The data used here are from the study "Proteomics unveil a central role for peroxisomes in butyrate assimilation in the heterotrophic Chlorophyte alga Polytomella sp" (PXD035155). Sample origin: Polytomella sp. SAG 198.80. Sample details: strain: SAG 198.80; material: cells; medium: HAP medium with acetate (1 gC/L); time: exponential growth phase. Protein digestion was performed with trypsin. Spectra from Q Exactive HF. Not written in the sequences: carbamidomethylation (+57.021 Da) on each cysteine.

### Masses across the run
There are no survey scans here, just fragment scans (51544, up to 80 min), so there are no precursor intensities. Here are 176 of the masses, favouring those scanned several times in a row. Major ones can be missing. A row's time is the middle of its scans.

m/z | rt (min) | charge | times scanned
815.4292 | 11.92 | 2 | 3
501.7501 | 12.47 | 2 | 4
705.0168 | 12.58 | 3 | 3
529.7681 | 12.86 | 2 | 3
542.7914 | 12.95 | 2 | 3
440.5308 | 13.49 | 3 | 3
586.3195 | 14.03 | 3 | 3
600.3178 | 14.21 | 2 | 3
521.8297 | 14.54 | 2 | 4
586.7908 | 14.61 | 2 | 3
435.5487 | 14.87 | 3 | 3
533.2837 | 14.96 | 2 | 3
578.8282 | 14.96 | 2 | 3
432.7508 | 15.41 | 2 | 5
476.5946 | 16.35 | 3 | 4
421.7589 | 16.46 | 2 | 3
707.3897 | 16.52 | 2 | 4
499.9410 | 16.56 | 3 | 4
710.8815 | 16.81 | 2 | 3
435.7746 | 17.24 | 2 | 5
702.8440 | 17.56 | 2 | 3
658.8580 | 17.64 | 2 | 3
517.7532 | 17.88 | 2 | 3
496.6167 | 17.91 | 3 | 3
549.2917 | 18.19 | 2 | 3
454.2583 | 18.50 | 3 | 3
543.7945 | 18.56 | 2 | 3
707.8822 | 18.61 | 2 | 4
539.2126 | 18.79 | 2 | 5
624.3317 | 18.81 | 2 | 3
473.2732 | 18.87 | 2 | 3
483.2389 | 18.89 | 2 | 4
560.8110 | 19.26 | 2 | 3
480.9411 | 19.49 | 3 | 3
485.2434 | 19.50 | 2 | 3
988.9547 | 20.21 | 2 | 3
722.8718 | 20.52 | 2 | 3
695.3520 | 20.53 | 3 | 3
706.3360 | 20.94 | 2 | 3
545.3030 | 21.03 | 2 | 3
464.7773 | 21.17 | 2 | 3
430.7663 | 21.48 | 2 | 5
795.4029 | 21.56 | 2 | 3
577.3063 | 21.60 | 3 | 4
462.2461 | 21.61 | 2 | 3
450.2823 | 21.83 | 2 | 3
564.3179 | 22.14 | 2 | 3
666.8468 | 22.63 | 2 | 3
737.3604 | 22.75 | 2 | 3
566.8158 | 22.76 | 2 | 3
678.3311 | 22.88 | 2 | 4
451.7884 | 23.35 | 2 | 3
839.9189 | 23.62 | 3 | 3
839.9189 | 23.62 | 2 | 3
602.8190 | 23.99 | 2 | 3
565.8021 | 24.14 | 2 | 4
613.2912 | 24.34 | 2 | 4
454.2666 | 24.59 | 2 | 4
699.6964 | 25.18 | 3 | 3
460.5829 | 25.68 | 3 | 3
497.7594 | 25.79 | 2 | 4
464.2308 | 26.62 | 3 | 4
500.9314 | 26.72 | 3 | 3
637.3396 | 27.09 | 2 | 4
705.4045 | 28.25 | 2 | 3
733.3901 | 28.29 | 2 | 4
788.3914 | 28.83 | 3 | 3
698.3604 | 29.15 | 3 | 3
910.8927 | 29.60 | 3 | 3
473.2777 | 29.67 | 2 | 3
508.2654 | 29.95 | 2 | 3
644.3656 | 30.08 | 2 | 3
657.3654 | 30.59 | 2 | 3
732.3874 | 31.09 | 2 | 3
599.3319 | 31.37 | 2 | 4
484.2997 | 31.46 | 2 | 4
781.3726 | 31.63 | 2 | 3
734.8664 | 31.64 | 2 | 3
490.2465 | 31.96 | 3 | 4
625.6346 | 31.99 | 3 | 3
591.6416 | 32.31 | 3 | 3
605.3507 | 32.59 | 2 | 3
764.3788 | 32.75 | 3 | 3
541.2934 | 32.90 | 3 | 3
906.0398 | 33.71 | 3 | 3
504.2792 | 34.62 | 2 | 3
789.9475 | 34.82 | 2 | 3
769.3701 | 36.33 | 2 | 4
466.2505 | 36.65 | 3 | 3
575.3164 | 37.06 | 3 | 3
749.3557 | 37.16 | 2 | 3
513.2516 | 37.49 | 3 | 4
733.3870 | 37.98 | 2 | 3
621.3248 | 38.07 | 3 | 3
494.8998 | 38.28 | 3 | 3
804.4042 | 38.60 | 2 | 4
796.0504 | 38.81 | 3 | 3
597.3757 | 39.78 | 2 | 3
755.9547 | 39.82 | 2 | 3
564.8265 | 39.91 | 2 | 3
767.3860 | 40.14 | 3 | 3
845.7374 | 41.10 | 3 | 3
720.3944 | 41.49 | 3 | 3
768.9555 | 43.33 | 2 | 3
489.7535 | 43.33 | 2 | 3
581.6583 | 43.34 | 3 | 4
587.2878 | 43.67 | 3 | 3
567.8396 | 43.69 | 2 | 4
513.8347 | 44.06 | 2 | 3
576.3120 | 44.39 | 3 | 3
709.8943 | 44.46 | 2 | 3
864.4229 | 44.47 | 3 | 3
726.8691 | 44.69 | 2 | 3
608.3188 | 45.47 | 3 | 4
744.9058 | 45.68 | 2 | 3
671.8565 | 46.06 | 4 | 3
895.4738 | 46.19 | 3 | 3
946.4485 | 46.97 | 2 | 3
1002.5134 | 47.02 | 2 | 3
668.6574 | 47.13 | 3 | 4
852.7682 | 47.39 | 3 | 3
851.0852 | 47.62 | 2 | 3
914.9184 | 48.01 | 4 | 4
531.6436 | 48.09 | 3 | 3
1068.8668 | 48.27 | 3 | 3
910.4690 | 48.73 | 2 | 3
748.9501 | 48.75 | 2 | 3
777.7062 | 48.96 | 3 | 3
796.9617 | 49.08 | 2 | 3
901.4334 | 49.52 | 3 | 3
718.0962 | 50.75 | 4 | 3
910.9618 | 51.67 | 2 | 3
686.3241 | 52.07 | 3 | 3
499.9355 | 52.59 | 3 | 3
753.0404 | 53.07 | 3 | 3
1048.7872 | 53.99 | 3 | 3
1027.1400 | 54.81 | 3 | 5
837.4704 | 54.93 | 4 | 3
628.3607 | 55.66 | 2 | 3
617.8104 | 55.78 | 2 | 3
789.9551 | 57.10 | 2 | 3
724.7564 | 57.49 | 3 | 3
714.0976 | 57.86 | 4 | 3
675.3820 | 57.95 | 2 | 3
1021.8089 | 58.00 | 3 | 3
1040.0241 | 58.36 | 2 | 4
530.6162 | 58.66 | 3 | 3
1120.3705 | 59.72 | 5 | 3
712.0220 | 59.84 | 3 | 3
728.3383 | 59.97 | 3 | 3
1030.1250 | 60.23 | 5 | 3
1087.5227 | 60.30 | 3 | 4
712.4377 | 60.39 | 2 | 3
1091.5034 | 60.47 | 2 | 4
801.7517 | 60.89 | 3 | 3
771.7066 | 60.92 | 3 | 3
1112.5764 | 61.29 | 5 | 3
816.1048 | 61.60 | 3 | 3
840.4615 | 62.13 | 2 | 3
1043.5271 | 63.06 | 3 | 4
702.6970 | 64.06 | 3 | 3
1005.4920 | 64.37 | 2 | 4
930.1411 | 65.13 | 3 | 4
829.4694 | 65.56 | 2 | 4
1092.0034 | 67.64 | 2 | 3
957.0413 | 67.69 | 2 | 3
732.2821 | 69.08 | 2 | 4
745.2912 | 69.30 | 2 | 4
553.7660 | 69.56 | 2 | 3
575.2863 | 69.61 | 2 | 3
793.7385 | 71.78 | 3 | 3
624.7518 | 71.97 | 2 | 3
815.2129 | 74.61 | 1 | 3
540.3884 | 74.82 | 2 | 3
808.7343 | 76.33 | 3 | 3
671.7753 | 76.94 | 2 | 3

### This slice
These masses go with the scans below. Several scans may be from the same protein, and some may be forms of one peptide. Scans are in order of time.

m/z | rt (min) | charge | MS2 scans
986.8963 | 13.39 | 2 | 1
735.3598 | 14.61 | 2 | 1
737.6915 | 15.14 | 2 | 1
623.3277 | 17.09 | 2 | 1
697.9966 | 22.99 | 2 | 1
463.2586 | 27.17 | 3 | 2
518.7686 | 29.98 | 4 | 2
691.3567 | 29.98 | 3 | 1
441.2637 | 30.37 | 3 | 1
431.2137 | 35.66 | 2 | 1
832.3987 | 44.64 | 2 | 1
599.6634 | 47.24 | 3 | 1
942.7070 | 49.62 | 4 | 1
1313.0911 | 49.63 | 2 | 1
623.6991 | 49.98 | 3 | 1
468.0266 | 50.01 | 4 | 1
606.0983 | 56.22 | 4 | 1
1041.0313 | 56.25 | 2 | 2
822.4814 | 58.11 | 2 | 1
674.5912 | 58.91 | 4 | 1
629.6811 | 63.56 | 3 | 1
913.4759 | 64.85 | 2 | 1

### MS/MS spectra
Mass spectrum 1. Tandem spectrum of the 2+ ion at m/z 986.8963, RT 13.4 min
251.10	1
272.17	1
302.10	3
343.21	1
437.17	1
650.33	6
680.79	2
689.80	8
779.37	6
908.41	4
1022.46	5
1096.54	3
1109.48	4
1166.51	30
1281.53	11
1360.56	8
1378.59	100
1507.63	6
Fragment annotation: y13 at 1378.59 | y11 at 1166.51 | y12 at 1281.53 | y13++ at 689.80 | y7 at 779.37 | y6 at 650.33 | y14 at 1507.63 | y9 at 1022.46 | y10 at 1109.48 | y8 at 908.41 | b3 at 302.10 | y13-H2O++ at 680.79 | y2 at 272.17 | int. EGSY at 437.17 | int. SY at 251.10 | y3 at 343.21
Candidate peptides:
1. GEDYEPDGSNEEGSYAPR picked at isotope +1 [very high]
From: Kinesin motor domain-containing protein (PPAR00522_LOCUS4121, A0A7S0Y9G8, Polytomella parva)

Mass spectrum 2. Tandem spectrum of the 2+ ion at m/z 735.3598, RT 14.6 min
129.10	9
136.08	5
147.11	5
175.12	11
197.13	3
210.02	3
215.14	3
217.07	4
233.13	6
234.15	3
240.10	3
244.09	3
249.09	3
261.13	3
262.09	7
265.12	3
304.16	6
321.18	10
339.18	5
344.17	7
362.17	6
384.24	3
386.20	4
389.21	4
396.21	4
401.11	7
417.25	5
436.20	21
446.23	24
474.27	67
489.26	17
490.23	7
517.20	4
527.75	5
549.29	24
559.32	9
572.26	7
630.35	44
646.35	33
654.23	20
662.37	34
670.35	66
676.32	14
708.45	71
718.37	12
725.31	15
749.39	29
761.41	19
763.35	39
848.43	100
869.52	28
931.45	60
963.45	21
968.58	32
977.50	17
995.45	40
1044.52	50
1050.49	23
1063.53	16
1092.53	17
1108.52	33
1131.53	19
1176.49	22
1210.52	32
Fragment annotation: y10-CH4SO at 931.45 | y10 at 995.45 | y11 at 1108.52 | y7 at 646.35 | y5 at 446.23 | y1-H2O at 129.10 | y6 at 559.32 | b3-H2O at 344.17 | b3 at 362.17 | y1 at 147.11 | y4 at 389.21 | b2-H2O at 197.13 | b2 at 215.14
Candidate peptides:
1. LTM[Oxidation]LM[Oxidation]SDSLGGNAK [high]
From: Kinesin motor domain-containing protein (PPAR00522_LOCUS4121, A0A7S0Y9G8, Polytomella parva)

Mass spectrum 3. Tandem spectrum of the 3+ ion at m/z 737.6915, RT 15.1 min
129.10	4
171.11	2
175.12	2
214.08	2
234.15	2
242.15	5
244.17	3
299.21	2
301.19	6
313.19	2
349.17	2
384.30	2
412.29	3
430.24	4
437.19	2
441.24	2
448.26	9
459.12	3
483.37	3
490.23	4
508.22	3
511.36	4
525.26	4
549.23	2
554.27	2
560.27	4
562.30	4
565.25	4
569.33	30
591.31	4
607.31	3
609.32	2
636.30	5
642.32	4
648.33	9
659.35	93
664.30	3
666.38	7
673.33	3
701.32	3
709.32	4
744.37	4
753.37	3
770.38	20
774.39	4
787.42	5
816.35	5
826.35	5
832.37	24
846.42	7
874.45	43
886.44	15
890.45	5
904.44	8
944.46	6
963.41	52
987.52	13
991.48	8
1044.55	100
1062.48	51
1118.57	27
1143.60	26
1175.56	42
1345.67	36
Fragment annotation: y10 at 1044.55 | y6 at 659.35 | y8 at 874.45 | y7-NH3 at 770.38 | y9 at 987.52 | y4 at 448.26 | y3 at 301.19 | b9 at 826.35 | y7 at 787.42 | y6-NH3 at 642.32 | y5 at 562.30 | y1-H2O at 129.10 | y14-NH3++ at 753.37 | y2 at 244.17 | int. GL at 171.11 | b3-H2O at 214.08 | int. NAHN at 437.19
Candidate peptides:
1. GSSSNANAHNQVGLSQPNFGPK [very high]
From: Kinesin motor domain-containing protein (PPAR00522_LOCUS4121, A0A7S0Y9G8, Polytomella parva)

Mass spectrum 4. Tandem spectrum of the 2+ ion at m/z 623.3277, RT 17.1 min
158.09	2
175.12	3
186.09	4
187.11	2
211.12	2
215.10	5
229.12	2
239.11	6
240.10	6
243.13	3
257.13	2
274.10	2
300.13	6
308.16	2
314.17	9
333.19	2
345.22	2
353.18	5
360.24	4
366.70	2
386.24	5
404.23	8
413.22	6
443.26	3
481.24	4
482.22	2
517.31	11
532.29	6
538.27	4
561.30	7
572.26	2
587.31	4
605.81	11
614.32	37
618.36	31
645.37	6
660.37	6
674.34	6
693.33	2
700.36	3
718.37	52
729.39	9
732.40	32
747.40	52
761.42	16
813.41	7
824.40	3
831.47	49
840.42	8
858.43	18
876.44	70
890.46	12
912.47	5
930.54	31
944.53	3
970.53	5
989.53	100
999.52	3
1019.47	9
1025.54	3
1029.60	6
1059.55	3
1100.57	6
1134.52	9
Fragment annotation: y9 at 989.53 | y8 at 876.44 | y7 at 747.40 | parent-H2O++ at 614.32 | y6 at 618.36 | y8-H2O at 858.43 | y5 at 517.31 | y7-H2O at 729.39 | y4 at 404.23 | y10-NH3 at 1100.57 | b2-NH3 at 240.10 | b2-H2O at 239.11 | b3-NH3 at 353.18 | b4-H2O at 481.24 | y1 at 175.12 | int. LE at 243.13 | b2 at 257.13 | y1-NH3 at 158.09 | y3 at 333.19 | b4-NH3 at 482.22
Candidate peptides:
1. QQLEETLASAR [very high]
From: Kinesin motor domain-containing protein (PPAR00522_LOCUS4121, A0A7S0Y9G8, Polytomella parva)

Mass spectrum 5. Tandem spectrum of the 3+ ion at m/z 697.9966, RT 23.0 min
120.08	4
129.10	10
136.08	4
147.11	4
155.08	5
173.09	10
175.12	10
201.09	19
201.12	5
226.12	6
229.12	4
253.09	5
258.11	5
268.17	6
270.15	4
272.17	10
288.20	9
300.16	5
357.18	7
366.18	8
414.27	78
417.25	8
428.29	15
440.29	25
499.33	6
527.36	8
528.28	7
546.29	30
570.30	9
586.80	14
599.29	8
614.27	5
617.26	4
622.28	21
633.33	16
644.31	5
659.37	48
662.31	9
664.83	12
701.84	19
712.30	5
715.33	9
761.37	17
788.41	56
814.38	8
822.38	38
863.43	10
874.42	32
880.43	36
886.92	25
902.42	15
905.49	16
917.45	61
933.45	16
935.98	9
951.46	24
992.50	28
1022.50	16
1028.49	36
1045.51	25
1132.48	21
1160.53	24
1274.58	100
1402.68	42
Fragment annotation: y10 at 1274.58 | y7 at 917.45 | y6 at 788.41 | y5 at 659.37 | y11 at 1402.68 | y13-H2O++ at 822.38 | y8-NH3 at 1028.49 | y4 at 546.29 | y14-H2O++ at 886.92 | y8 at 1045.51 | y9 at 1160.53 | y11++ at 701.84 | b2 at 201.09 | y1 at 175.12 | a2 at 173.09 | y2 at 288.20 | y3 at 417.25 | int. VEQ at 357.18 | y4-H2O at 528.28 | b3 at 300.16 | int. EQ at 258.11 | int. EV-CO at 201.12 | int. EV at 229.12
Candidate peptides:
1. AEVEQMKNDQEELEELR picked at isotope +2 [very high]
From: Kinesin motor domain-containing protein (PPAR00522_LOCUS4121, A0A7S0Y9G8, Polytomella parva)

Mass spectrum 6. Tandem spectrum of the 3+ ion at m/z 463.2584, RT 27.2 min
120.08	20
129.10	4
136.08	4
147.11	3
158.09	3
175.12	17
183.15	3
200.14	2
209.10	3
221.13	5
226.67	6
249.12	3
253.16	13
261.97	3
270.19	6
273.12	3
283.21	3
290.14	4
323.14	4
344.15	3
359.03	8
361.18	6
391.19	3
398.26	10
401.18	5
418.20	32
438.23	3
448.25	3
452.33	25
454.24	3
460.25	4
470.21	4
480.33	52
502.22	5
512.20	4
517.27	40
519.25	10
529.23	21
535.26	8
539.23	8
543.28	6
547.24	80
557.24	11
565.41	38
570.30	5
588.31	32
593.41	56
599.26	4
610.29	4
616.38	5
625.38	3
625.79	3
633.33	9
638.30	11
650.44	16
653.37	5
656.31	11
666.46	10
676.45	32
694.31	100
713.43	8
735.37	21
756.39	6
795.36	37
Fragment annotation: y5 at 694.31 | y4 at 547.24 | b5 at 593.41 | b4 at 480.33 | a5 at 565.41 | y6 at 795.36 | b6-H2O at 676.45 | y3 at 418.20 | a4 at 452.33 | y4-H2O at 529.23 | imm(F) at 120.08 | y1 at 175.12 | b2-NH3 at 253.16 | b2 at 270.19 | y3-NH3 at 401.18 | int. TF-CO at 221.13 | y2 at 290.14 | y1-NH3 at 158.09 | int. TF at 249.12 | y2-NH3 at 273.12
Candidate peptides:
1. IRPLLTFEQDR [very high]
From: Kinesin motor domain-containing protein (PPAR00522_LOCUS4121, A0A7S0Y9G8, Polytomella parva)

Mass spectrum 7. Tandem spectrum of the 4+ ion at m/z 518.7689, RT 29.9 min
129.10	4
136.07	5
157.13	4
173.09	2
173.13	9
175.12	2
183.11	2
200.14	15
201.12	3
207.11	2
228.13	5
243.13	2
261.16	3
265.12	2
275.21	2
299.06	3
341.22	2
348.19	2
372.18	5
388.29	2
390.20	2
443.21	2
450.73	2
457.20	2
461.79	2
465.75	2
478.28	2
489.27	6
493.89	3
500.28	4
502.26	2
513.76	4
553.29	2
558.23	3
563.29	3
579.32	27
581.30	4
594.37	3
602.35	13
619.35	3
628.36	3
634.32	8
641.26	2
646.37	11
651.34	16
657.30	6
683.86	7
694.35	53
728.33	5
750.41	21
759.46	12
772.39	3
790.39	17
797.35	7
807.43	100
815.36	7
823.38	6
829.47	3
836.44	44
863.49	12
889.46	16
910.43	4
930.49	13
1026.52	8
Fragment annotation: y6 at 759.46 | y5 at 646.37 | b7 at 815.36 | b7-H2O at 797.35 | b5 at 657.30 | b6 at 728.33 | imm(Y) at 136.07 | y1-H2O at 129.10 | b8-H2O at 910.43 | b4 at 558.23 | y5-H2O at 628.36 | y2 at 275.21 | y3 at 388.29 | a2 at 265.12
Candidate peptides:
1. YEQHVASLQQELEELKK [high]
From: Kinesin motor domain-containing protein (PPAR00522_LOCUS4121, A0A7S0Y9G8, Polytomella parva)

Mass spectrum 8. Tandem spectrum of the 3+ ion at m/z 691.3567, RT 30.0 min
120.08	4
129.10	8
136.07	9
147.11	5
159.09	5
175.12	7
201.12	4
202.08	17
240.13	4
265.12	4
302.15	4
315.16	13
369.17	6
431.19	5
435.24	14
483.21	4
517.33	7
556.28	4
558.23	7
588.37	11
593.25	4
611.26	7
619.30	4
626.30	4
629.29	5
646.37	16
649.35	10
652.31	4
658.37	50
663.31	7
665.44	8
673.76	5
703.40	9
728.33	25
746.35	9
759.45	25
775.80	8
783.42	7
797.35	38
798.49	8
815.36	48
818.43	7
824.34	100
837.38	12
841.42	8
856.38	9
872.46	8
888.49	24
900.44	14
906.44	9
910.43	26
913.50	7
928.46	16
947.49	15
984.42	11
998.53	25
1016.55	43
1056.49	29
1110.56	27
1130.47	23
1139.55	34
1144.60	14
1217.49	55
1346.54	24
The same neutral mass as scan 7, at another charge and at about the same time. Shared peaks include that scan's b4, b6, b7, y5 and y6.
Fragment annotation: b7 at 815.36 | y8 at 1016.55 | b7-H2O at 797.35 | b9 at 1056.49 | b8-H2O at 910.43 | b6 at 728.33 | y6 at 759.45 | y8-H2O at 998.53 | y7 at 888.49 | b8 at 928.46 | y5 at 646.37 | y9 at 1144.60 | imm(Y) at 136.07 | y1-H2O at 129.10 | b4 at 558.23 | y4 at 517.33 | y1 at 147.11 | a2 at 265.12
Candidate peptides:
1. YEQHVASLQQELEELKK [very high]
From: Kinesin motor domain-containing protein (PPAR00522_LOCUS4121, A0A7S0Y9G8, Polytomella parva)

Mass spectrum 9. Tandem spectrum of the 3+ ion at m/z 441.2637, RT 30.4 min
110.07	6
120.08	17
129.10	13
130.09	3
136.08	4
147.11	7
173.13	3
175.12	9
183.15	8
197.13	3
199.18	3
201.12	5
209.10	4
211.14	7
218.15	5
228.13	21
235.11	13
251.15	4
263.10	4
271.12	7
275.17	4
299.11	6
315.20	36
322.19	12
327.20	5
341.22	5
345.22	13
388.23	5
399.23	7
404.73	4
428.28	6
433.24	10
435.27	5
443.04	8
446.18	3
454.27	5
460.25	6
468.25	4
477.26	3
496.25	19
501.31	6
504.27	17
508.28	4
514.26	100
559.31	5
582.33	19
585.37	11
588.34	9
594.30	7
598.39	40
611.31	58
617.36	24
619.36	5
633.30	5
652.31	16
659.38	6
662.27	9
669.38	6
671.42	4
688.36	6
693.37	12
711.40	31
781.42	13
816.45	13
Fragment annotation: b4 at 514.26 | b5 at 611.31 | y6 at 598.39 | y3 at 315.20 | b4-H2O at 496.25 | y1-H2O at 129.10 | b7 at 781.42 | b11++ at 588.34 | int. PI-CO at 183.15 | b3 at 399.23 | y1 at 147.11 | int. PI at 211.14 | y4 at 428.28 | y2 at 218.15 | y2-NH3 at 201.12 | y1-NH3 at 130.09
Candidate peptides:
1. RIEDPIGLLPAK [very high]
From: Kinesin motor domain-containing protein (PPAR00522_LOCUS4121, A0A7S0Y9G8, Polytomella parva)
Another precursor seems to contribute: AHLLFDLHKEVDGLR (4+), giving y1 at 175.12 | b2 at 209.10 | b3 at 322.19 | y3 at 345.22 | b4 at 435.27 | y4 at 460.25 | y6 at 688.36 | y7 at 816.45

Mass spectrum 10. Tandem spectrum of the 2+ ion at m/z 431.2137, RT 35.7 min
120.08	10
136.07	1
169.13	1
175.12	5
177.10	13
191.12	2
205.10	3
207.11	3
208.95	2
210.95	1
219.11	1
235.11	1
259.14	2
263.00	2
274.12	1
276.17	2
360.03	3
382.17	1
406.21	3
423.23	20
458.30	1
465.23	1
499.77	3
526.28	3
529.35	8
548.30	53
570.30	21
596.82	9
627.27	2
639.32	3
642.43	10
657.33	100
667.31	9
Fragment annotation: y5 at 657.33 | y4 at 570.30 | y3 at 423.23 | a2 at 177.10 | imm(F) at 120.08 | y1 at 175.12 | b2 at 205.10 | int. FS-CO at 207.11 | y3-NH3 at 406.21 | y5-H2O at 639.32 | y2-NH3 at 259.14 | y2 at 276.17 | int. FS at 235.11 | b3-H2O at 274.12 | int. FSF at 382.17
Candidate peptides:
1. GFSFFTR [very high]
From: Kinesin motor domain-containing protein (PPAR00522_LOCUS4121, A0A7S0Y9G8, Polytomella parva)

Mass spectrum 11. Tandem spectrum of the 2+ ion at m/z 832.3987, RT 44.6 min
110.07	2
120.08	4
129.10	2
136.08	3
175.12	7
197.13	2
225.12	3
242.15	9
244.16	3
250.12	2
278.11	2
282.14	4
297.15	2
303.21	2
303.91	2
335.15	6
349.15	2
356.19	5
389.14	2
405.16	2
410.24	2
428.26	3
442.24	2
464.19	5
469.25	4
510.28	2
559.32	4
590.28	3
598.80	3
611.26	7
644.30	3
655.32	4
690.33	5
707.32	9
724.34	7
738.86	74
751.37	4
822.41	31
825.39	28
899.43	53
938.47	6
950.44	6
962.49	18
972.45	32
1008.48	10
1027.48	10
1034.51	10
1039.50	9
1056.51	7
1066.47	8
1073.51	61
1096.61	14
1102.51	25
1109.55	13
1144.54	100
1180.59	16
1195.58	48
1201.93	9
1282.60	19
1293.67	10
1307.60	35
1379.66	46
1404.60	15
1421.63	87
Fragment annotation: y9 at 1144.54 | y11 at 1421.63 | y8 at 1073.51 | y10 at 1307.60 | y7 at 972.45 | y6 at 825.39 | y11-NH3 at 1404.60 | b9-H2O at 1034.51 | b2 at 242.15 | y5-NH3 at 707.32 | y5 at 724.34 | y1 at 175.12 | y4 at 611.26 | y2 at 335.15 | b3 at 356.19 | y3 at 464.19 | imm(F) at 120.08 | b5 at 590.28 | imm(Y) at 136.08 | b2-NH3 at 225.12 | int. NY-CO at 250.12 | int. NY at 278.11 | int. NYA at 349.15
Candidate peptides:
1. LQNYATFTLFECR picked at isotope +1 [very high]
From: Kinesin motor domain-containing protein (PPAR00522_LOCUS4121, A0A7S0Y9G8, Polytomella parva)

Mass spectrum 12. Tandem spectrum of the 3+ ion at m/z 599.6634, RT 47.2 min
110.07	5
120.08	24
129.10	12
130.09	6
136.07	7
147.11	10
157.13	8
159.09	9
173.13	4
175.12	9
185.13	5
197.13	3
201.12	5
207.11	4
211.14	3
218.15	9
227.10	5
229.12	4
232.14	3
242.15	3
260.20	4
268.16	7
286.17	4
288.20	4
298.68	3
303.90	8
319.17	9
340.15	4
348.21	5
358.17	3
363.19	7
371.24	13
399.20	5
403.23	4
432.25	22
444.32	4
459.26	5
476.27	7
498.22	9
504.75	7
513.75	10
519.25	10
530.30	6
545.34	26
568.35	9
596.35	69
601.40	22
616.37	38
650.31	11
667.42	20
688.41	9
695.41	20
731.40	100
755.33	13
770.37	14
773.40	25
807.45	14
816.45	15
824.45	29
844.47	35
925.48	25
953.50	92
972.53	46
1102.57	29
Fragment annotation: y7 at 731.40 | b8 at 953.50 | b5 at 596.35 | y6 at 616.37 | y10 at 1102.57 | b7 at 824.45 | y5 at 545.34 | y4 at 432.25 | b6 at 695.41 | a6 at 667.42 | b3 at 371.24 | a5 at 568.35 | y1 at 175.12 | y3 at 319.17 | int. AI-CO at 157.13 | int. AI at 185.13 | int. LS at 201.12 | b6++ at 348.21 | int. LS-CO at 173.13 | int. VE at 229.12 | y2 at 232.14 | int. LP at 211.14 | b5++ at 298.68
Candidate peptides:
1. RTLPQVEEIDAILSGR [very high]
From: Kinesin motor domain-containing protein (PPAR00522_LOCUS4121, A0A7S0Y9G8, Polytomella parva)

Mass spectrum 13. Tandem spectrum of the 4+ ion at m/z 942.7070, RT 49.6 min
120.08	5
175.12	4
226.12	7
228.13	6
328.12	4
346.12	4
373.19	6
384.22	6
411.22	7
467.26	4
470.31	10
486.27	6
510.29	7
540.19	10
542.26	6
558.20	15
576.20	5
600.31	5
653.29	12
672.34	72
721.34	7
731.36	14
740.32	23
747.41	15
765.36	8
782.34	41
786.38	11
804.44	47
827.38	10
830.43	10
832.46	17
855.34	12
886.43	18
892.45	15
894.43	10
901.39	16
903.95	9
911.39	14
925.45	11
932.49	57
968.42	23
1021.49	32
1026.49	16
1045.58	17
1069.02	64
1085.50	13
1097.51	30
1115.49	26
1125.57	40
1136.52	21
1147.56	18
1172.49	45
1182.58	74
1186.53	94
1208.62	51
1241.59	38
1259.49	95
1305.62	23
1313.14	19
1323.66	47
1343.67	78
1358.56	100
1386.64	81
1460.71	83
Fragment annotation: y12 at 1460.71 | b12-H2O at 1386.64 | y20++ at 1182.58 | y18++ at 1069.02 | y8 at 932.49 | y10 at 1208.62 | y11 at 1323.66 | y7 at 804.44 | y19++ at 1125.57 | y9 at 1045.58 | b8-H2O at 901.39 | y6 at 747.41 | b5-H2O at 558.20 | y13-NH3++ at 786.38 | y4 at 470.31 | y14++ at 830.43 | y15++ at 894.43 | int. PQF at 373.19 | int. PQFI at 486.27 | int. PQFIN at 600.31 | b5 at 576.20 | imm(F) at 120.08 | b3-H2O at 328.12 | b3 at 346.12 | y1 at 175.12
Candidate peptides:
1. ETDETITEPQFINLSYVQAQHDYLQGNYPVVR [high]
From: Kinesin motor domain-containing protein (PPAR00522_LOCUS4121, A0A7S0Y9G8, Polytomella parva)

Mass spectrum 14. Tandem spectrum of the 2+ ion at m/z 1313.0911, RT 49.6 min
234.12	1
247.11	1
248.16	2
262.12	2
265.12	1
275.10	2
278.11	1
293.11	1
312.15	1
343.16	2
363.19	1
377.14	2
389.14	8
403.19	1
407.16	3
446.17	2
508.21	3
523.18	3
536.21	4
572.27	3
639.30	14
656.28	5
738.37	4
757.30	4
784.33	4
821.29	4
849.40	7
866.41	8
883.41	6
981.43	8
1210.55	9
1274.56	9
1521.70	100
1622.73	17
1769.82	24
Fragment annotation: y13 at 1521.70 | y15 at 1769.82 | y14 at 1622.73 | y5 at 639.30 | y10 at 1210.55 | y8 at 981.43 | b3-H2O at 389.14 | y7 at 866.41 | y7-NH3 at 849.40 | int. PDVTQD at 656.28 | b4-H2O at 536.21 | y6 at 738.37 | b3 at 407.16 | int. DQV at 343.16 | int. NF at 262.12 | b2-H2O at 275.10 | y2 at 248.16 | a2 at 265.12 | b2 at 293.11 | int. YN at 278.11 | y3 at 363.19 | int. PDV at 312.15 | int. NF-CO at 234.12
Candidate peptides:
1. EYNFDSVFTPDVTQDQVFEDTK picked at isotope +1 [very high]
From: Kinesin motor domain-containing protein (PPAR00522_LOCUS4121, A0A7S0Y9G8, Polytomella parva)

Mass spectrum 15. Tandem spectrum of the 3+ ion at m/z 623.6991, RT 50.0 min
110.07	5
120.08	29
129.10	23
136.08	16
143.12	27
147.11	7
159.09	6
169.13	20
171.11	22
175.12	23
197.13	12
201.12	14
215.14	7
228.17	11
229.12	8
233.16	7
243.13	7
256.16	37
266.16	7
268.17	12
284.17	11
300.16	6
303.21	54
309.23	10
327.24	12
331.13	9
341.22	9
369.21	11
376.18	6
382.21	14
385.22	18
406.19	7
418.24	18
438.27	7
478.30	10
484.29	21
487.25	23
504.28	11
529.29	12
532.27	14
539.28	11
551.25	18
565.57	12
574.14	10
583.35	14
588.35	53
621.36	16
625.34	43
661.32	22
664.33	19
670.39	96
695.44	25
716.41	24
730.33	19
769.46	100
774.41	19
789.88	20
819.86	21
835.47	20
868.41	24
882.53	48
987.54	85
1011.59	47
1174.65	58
Fragment annotation: y7 at 769.46 | y6 at 670.39 | b9 at 987.54 | y10 at 1174.65 | y8 at 882.53 | y9 at 1011.59 | int. GL-CO at 143.12 | b7 at 695.44 | y1-H2O at 129.10 | int. PTGLYE at 661.32 | int. GL at 171.11 | y4 at 484.29 | int. VP-CO at 169.13 | y3 at 385.22 | imm(Y) at 136.08 | int. VT at 201.12 | y5 at 583.35 | b3 at 327.24 | int. VP at 197.13 | b2 at 228.17 | int. PTGL at 369.21 | y2 at 284.17 | b3-H2O at 309.23 | y1 at 147.11 | int. EL at 243.13 | y2-H2O at 266.16 | int. EL-CO at 215.14 | imm(H) at 110.07
Candidate peptides:
1. VKVPTGLYELVSVVTHK [very high]
From: ubiquitinyl hydrolase 1 (PPAR00522_LOCUS21236, A0A7S0VV50, Polytomella parva)

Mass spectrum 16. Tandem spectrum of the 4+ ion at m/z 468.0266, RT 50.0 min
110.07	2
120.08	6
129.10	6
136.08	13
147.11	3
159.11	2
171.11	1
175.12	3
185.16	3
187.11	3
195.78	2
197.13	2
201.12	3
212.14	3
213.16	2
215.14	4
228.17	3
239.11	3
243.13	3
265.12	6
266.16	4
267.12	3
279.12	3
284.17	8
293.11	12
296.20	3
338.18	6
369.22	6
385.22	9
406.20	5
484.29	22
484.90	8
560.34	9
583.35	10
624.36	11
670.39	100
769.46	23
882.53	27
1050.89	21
Same neutral mass as scan 15, in a different charge state and at about the same time. The peaks in common include scan 15's b2, y1, y2, y3, y4, y5, y6 and y7.
Fragment annotation: y6 at 670.39 | y7 at 769.46 | y4 at 484.29 | imm(Y) at 136.08 | int. YE at 293.11 | y5 at 583.35 | y3 at 385.22 | y2 at 284.17 | int. YE-CO at 265.12 | y1-H2O at 129.10 | int. PTGL at 369.22 | int. VTH at 338.18 | int. LYE at 406.20 | y2-H2O at 266.16 | int. EL-CO at 215.14 | int. TH at 239.11 | b2 at 228.17 | int. VS at 187.11 | int. VT at 201.12 | int. EL at 243.13 | y1 at 147.11 | int. LV-CO at 185.16 | int. VP at 197.13 | int. VS-CO at 159.11 | int. LV at 213.16 | imm(H) at 110.07 | int. GL at 171.11
Candidate peptides:
1. VKVPTGLYELVSVVTHK [very high]
From: ubiquitinyl hydrolase 1 (PPAR00522_LOCUS21236, A0A7S0VV50, Polytomella parva)

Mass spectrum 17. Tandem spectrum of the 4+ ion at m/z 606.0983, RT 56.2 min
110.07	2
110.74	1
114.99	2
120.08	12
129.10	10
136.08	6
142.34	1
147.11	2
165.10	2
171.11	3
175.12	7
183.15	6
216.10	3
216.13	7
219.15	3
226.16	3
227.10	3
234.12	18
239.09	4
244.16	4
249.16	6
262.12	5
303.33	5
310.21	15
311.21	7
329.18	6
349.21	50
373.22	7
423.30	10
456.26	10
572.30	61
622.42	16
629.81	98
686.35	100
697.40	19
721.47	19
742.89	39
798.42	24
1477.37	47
Fragment annotation: no assignments
Candidate peptides: no peptide assigned

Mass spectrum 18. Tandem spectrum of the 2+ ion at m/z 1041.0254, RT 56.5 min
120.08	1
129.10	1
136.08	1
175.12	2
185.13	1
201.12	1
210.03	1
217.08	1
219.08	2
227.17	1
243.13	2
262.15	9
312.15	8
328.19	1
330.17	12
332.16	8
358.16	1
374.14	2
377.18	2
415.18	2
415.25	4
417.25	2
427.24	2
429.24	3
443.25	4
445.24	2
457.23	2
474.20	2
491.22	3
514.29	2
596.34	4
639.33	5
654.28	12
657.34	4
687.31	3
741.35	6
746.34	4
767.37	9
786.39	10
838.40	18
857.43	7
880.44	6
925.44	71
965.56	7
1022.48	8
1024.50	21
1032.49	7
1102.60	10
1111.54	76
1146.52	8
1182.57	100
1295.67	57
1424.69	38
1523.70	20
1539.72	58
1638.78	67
Fragment annotation: y11 at 1182.57 | y10 at 1111.54 | y8 at 925.44 | y15 at 1638.78 | y14 at 1539.72 | y12 at 1295.67 | y13 at 1424.69 | y9 at 1024.50 | y7 at 838.40 | b3 at 330.17 | y5 at 654.28 | b7 at 786.39 | y2 at 262.15 | y6 at 767.37 | b3-H2O at 312.15 | b6-H2O at 639.33 | b6 at 657.34 | b4 at 443.25 | a4 at 415.25 | int. SEIV at 429.24 | y4 at 491.22 | y4-NH3 at 474.20 | y1 at 175.12 | y3 at 377.18 | int. EI at 243.13 | int. DEL at 358.16 | b2 at 201.12 | int. SE at 217.08 | int. IVD at 328.19 | imm(Y) at 136.08 | int. LA at 185.13
Candidate peptides:
1. ISEIVDELASVSALYNDSR [very high]
From: Kinesin motor domain-containing protein (PPAR00522_LOCUS4121, A0A7S0Y9G8, Polytomella parva)

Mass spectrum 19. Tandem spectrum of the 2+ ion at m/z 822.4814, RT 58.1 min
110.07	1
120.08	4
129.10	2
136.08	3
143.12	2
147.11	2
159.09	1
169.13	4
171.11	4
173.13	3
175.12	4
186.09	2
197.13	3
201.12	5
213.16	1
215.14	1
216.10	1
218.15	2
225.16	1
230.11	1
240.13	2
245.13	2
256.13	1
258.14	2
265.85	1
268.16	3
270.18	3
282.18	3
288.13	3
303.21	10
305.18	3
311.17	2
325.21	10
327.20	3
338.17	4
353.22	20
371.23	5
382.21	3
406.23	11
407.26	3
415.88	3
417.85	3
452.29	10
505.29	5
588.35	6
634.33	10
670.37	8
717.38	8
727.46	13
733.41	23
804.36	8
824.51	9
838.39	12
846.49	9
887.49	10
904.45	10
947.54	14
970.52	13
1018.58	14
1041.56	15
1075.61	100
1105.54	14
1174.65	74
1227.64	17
Fragment annotation: y11 at 1075.61 | y7 at 733.41 | b4-H2O at 353.22 | y10 at 1018.58 | y9 at 947.54 | y4 at 406.23 | b5-H2O at 452.29 | y6 at 634.33 | y8 at 846.49 | y5 at 505.29 | b4 at 371.23 | y2-NH3 at 201.12 | b2 at 171.11 | int. TL-H2O at 197.13 | b3 at 270.18 | y3 at 305.18 | int. VVGA at 327.20 | a2 at 143.12 | y1-H2O at 129.10 | y1 at 147.11 | y2 at 218.15 | int. LV at 213.16 | int. GAT at 230.11 | int. TL at 215.14
Candidate peptides:
1. GLVTVVGATLVEVTSAK [very high]
From: Kinesin motor domain-containing protein (PPAR00522_LOCUS4121, A0A7S0Y9G8, Polytomella parva)

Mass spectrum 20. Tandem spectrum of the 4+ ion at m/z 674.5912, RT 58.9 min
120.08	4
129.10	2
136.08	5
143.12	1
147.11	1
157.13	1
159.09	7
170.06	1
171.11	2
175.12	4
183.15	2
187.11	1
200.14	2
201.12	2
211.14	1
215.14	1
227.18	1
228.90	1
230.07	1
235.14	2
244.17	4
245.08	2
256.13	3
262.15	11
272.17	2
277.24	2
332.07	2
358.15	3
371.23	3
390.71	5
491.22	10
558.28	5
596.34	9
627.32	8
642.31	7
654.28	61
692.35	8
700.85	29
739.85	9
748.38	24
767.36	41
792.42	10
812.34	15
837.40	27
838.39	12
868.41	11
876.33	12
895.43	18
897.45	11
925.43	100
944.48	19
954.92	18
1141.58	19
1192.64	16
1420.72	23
Compared with scan 18, the neutral mass is about 614.30 Da heavier. Shared peaks include that scan's y1, y2, y4, y5, y6, y7 and y8. Moved by the same mass: scan 18's b3 to 944.48 (b8 here).
Fragment annotation: y8 at 925.43 | y5 at 654.28 | y6 at 767.36 | b12++ at 700.85 | b13-H2O++ at 748.38 | b8 at 944.48 | y7 at 838.39 | y2 at 262.15 | y4 at 491.22 | b12-NH3++ at 692.35 | b11-H2O++ at 627.32 | imm(Y) at 136.08 | b2-H2O++ at 120.08 | y1 at 175.12 | int. LASV at 371.23 | int. IS at 201.12 | int. DE at 245.08 | int. ND at 230.07 | int. SV at 187.11
Candidate peptides:
1. QKDDKISEIVDELASVSALYNDSR [high]
From: Kinesin motor domain-containing protein (PPAR00522_LOCUS4121, A0A7S0Y9G8, Polytomella parva)

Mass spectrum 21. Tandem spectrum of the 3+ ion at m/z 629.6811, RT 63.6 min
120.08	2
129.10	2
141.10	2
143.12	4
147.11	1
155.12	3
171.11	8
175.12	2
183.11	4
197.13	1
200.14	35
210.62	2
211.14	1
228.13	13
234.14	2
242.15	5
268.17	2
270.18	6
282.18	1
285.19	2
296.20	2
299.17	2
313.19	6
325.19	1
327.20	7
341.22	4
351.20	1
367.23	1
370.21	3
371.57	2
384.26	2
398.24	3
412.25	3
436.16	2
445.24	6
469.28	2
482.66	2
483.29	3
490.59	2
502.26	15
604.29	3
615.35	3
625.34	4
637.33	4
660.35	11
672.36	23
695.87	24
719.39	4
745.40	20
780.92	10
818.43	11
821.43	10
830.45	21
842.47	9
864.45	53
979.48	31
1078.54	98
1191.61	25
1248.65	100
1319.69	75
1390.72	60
Fragment annotation: no assignments
Candidate peptides: unknown

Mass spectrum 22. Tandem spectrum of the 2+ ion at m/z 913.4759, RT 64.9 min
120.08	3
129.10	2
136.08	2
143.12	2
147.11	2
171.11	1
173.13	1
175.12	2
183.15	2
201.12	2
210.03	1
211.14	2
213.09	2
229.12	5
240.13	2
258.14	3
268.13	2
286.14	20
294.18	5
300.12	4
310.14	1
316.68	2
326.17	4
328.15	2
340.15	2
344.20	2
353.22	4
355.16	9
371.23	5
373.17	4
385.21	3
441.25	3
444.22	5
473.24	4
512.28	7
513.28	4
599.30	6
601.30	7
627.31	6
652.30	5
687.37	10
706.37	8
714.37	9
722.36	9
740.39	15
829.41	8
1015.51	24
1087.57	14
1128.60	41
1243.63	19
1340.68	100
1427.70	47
Fragment annotation: y11 at 1340.68 | y12 at 1427.70 | y9 at 1128.60 | y8 at 1015.51 | b3 at 286.14 | y10 at 1243.63 | y6 at 740.39 | y12++ at 714.37 | y4 at 512.28 | int. PDLFQ at 601.30 | y5 at 627.31 | y2 at 294.18 | b2 at 229.12 | int. PDLF at 473.24 | int. DGLS at 373.17 | int. PDL at 326.17 | int. SPD at 300.12 | y3 at 441.25 | imm(F) at 120.08 | a3 at 258.14 | a2 at 201.12 | int. PD at 213.09 | int. GL-CO at 143.12 | y1 at 147.11 | b3-H2O at 268.13 | y1-H2O at 129.10 | int. GL at 171.11
Candidate peptides:
1. LDGLSPDLFQLDAFFK [very high]
From: Kinesin motor domain-containing protein (PPAR00522_LOCUS4121, A0A7S0Y9G8, Polytomella parva)

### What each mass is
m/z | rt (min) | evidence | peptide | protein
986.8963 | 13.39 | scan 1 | GEDYEPDGSNEEGSYAPR picked at isotope +1 | Kinesin motor domain-containing protein (A0A7S0Y9G8)
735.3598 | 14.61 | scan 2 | LTM[Oxidation]LM[Oxidation]SDSLGGNAK | Kinesin motor domain-containing protein (A0A7S0Y9G8)
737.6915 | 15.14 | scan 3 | GSSSNANAHNQVGLSQPNFGPK | Kinesin motor domain-containing protein (A0A7S0Y9G8)
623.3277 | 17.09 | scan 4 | QQLEETLASAR | Kinesin motor domain-containing protein (A0A7S0Y9G8)
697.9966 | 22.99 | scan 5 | AEVEQMKNDQEELEELR picked at isotope +2 | Kinesin motor domain-containing protein (A0A7S0Y9G8)
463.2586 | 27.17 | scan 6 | IRPLLTFEQDR | Kinesin motor domain-containing protein (A0A7S0Y9G8)
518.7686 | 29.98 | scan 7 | YEQHVASLQQELEELKK | Kinesin motor domain-containing protein (A0A7S0Y9G8)
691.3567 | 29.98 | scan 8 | YEQHVASLQQELEELKK | Kinesin motor domain-containing protein (A0A7S0Y9G8)
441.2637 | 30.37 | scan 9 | RIEDPIGLLPAK | Kinesin motor domain-containing protein (A0A7S0Y9G8)
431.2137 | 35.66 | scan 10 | GFSFFTR | Kinesin motor domain-containing protein (A0A7S0Y9G8)
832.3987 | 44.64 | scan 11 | LQNYATFTLFECR picked at isotope +1 | Kinesin motor domain-containing protein (A0A7S0Y9G8)
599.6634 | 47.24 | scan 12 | RTLPQVEEIDAILSGR | Kinesin motor domain-containing protein (A0A7S0Y9G8)
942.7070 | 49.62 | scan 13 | ETDETITEPQFINLSYVQAQHDYLQGNYPVVR | Kinesin motor domain-containing protein (A0A7S0Y9G8)
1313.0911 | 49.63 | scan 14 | EYNFDSVFTPDVTQDQVFEDTK picked at isotope +1 | Kinesin motor domain-containing protein (A0A7S0Y9G8)
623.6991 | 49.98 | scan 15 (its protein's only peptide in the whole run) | VKVPTGLYELVSVVTHK | ubiquitinyl hydrolase 1 (A0A7S0VV50) (rests on one peptide)
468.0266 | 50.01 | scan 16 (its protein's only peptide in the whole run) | VKVPTGLYELVSVVTHK | ubiquitinyl hydrolase 1 (A0A7S0VV50) (rests on one peptide)
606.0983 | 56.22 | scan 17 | unassigned | -
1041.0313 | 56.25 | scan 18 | ISEIVDELASVSALYNDSR | Kinesin motor domain-containing protein (A0A7S0Y9G8)
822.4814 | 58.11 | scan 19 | GLVTVVGATLVEVTSAK | Kinesin motor domain-containing protein (A0A7S0Y9G8)
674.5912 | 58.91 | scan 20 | QKDDKISEIVDELASVSALYNDSR | Kinesin motor domain-containing protein (A0A7S0Y9G8)
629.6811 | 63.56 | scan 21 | unassigned | -
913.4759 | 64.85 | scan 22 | LDGLSPDLFQLDAFFK | Kinesin motor domain-containing protein (A0A7S0Y9G8)

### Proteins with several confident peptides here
- Scans 1, 2, 3, 4, 5, 6, 7, 8, 9, 10, 11, 12, 13, 14, 18, 19, 20 and 22: 17 peptides of Kinesin motor domain-containing protein (PPAR00522_LOCUS4121, A0A7S0Y9G8, Polytomella parva). These scans cover residues 2-19, 23-38, 46-52, 220-235, 272-284, 339-370, 459-470, 560-598, 636-646, 764-804, 862-872, 898-919, 1017-1033 and 1138-1151 of its 1230 residues.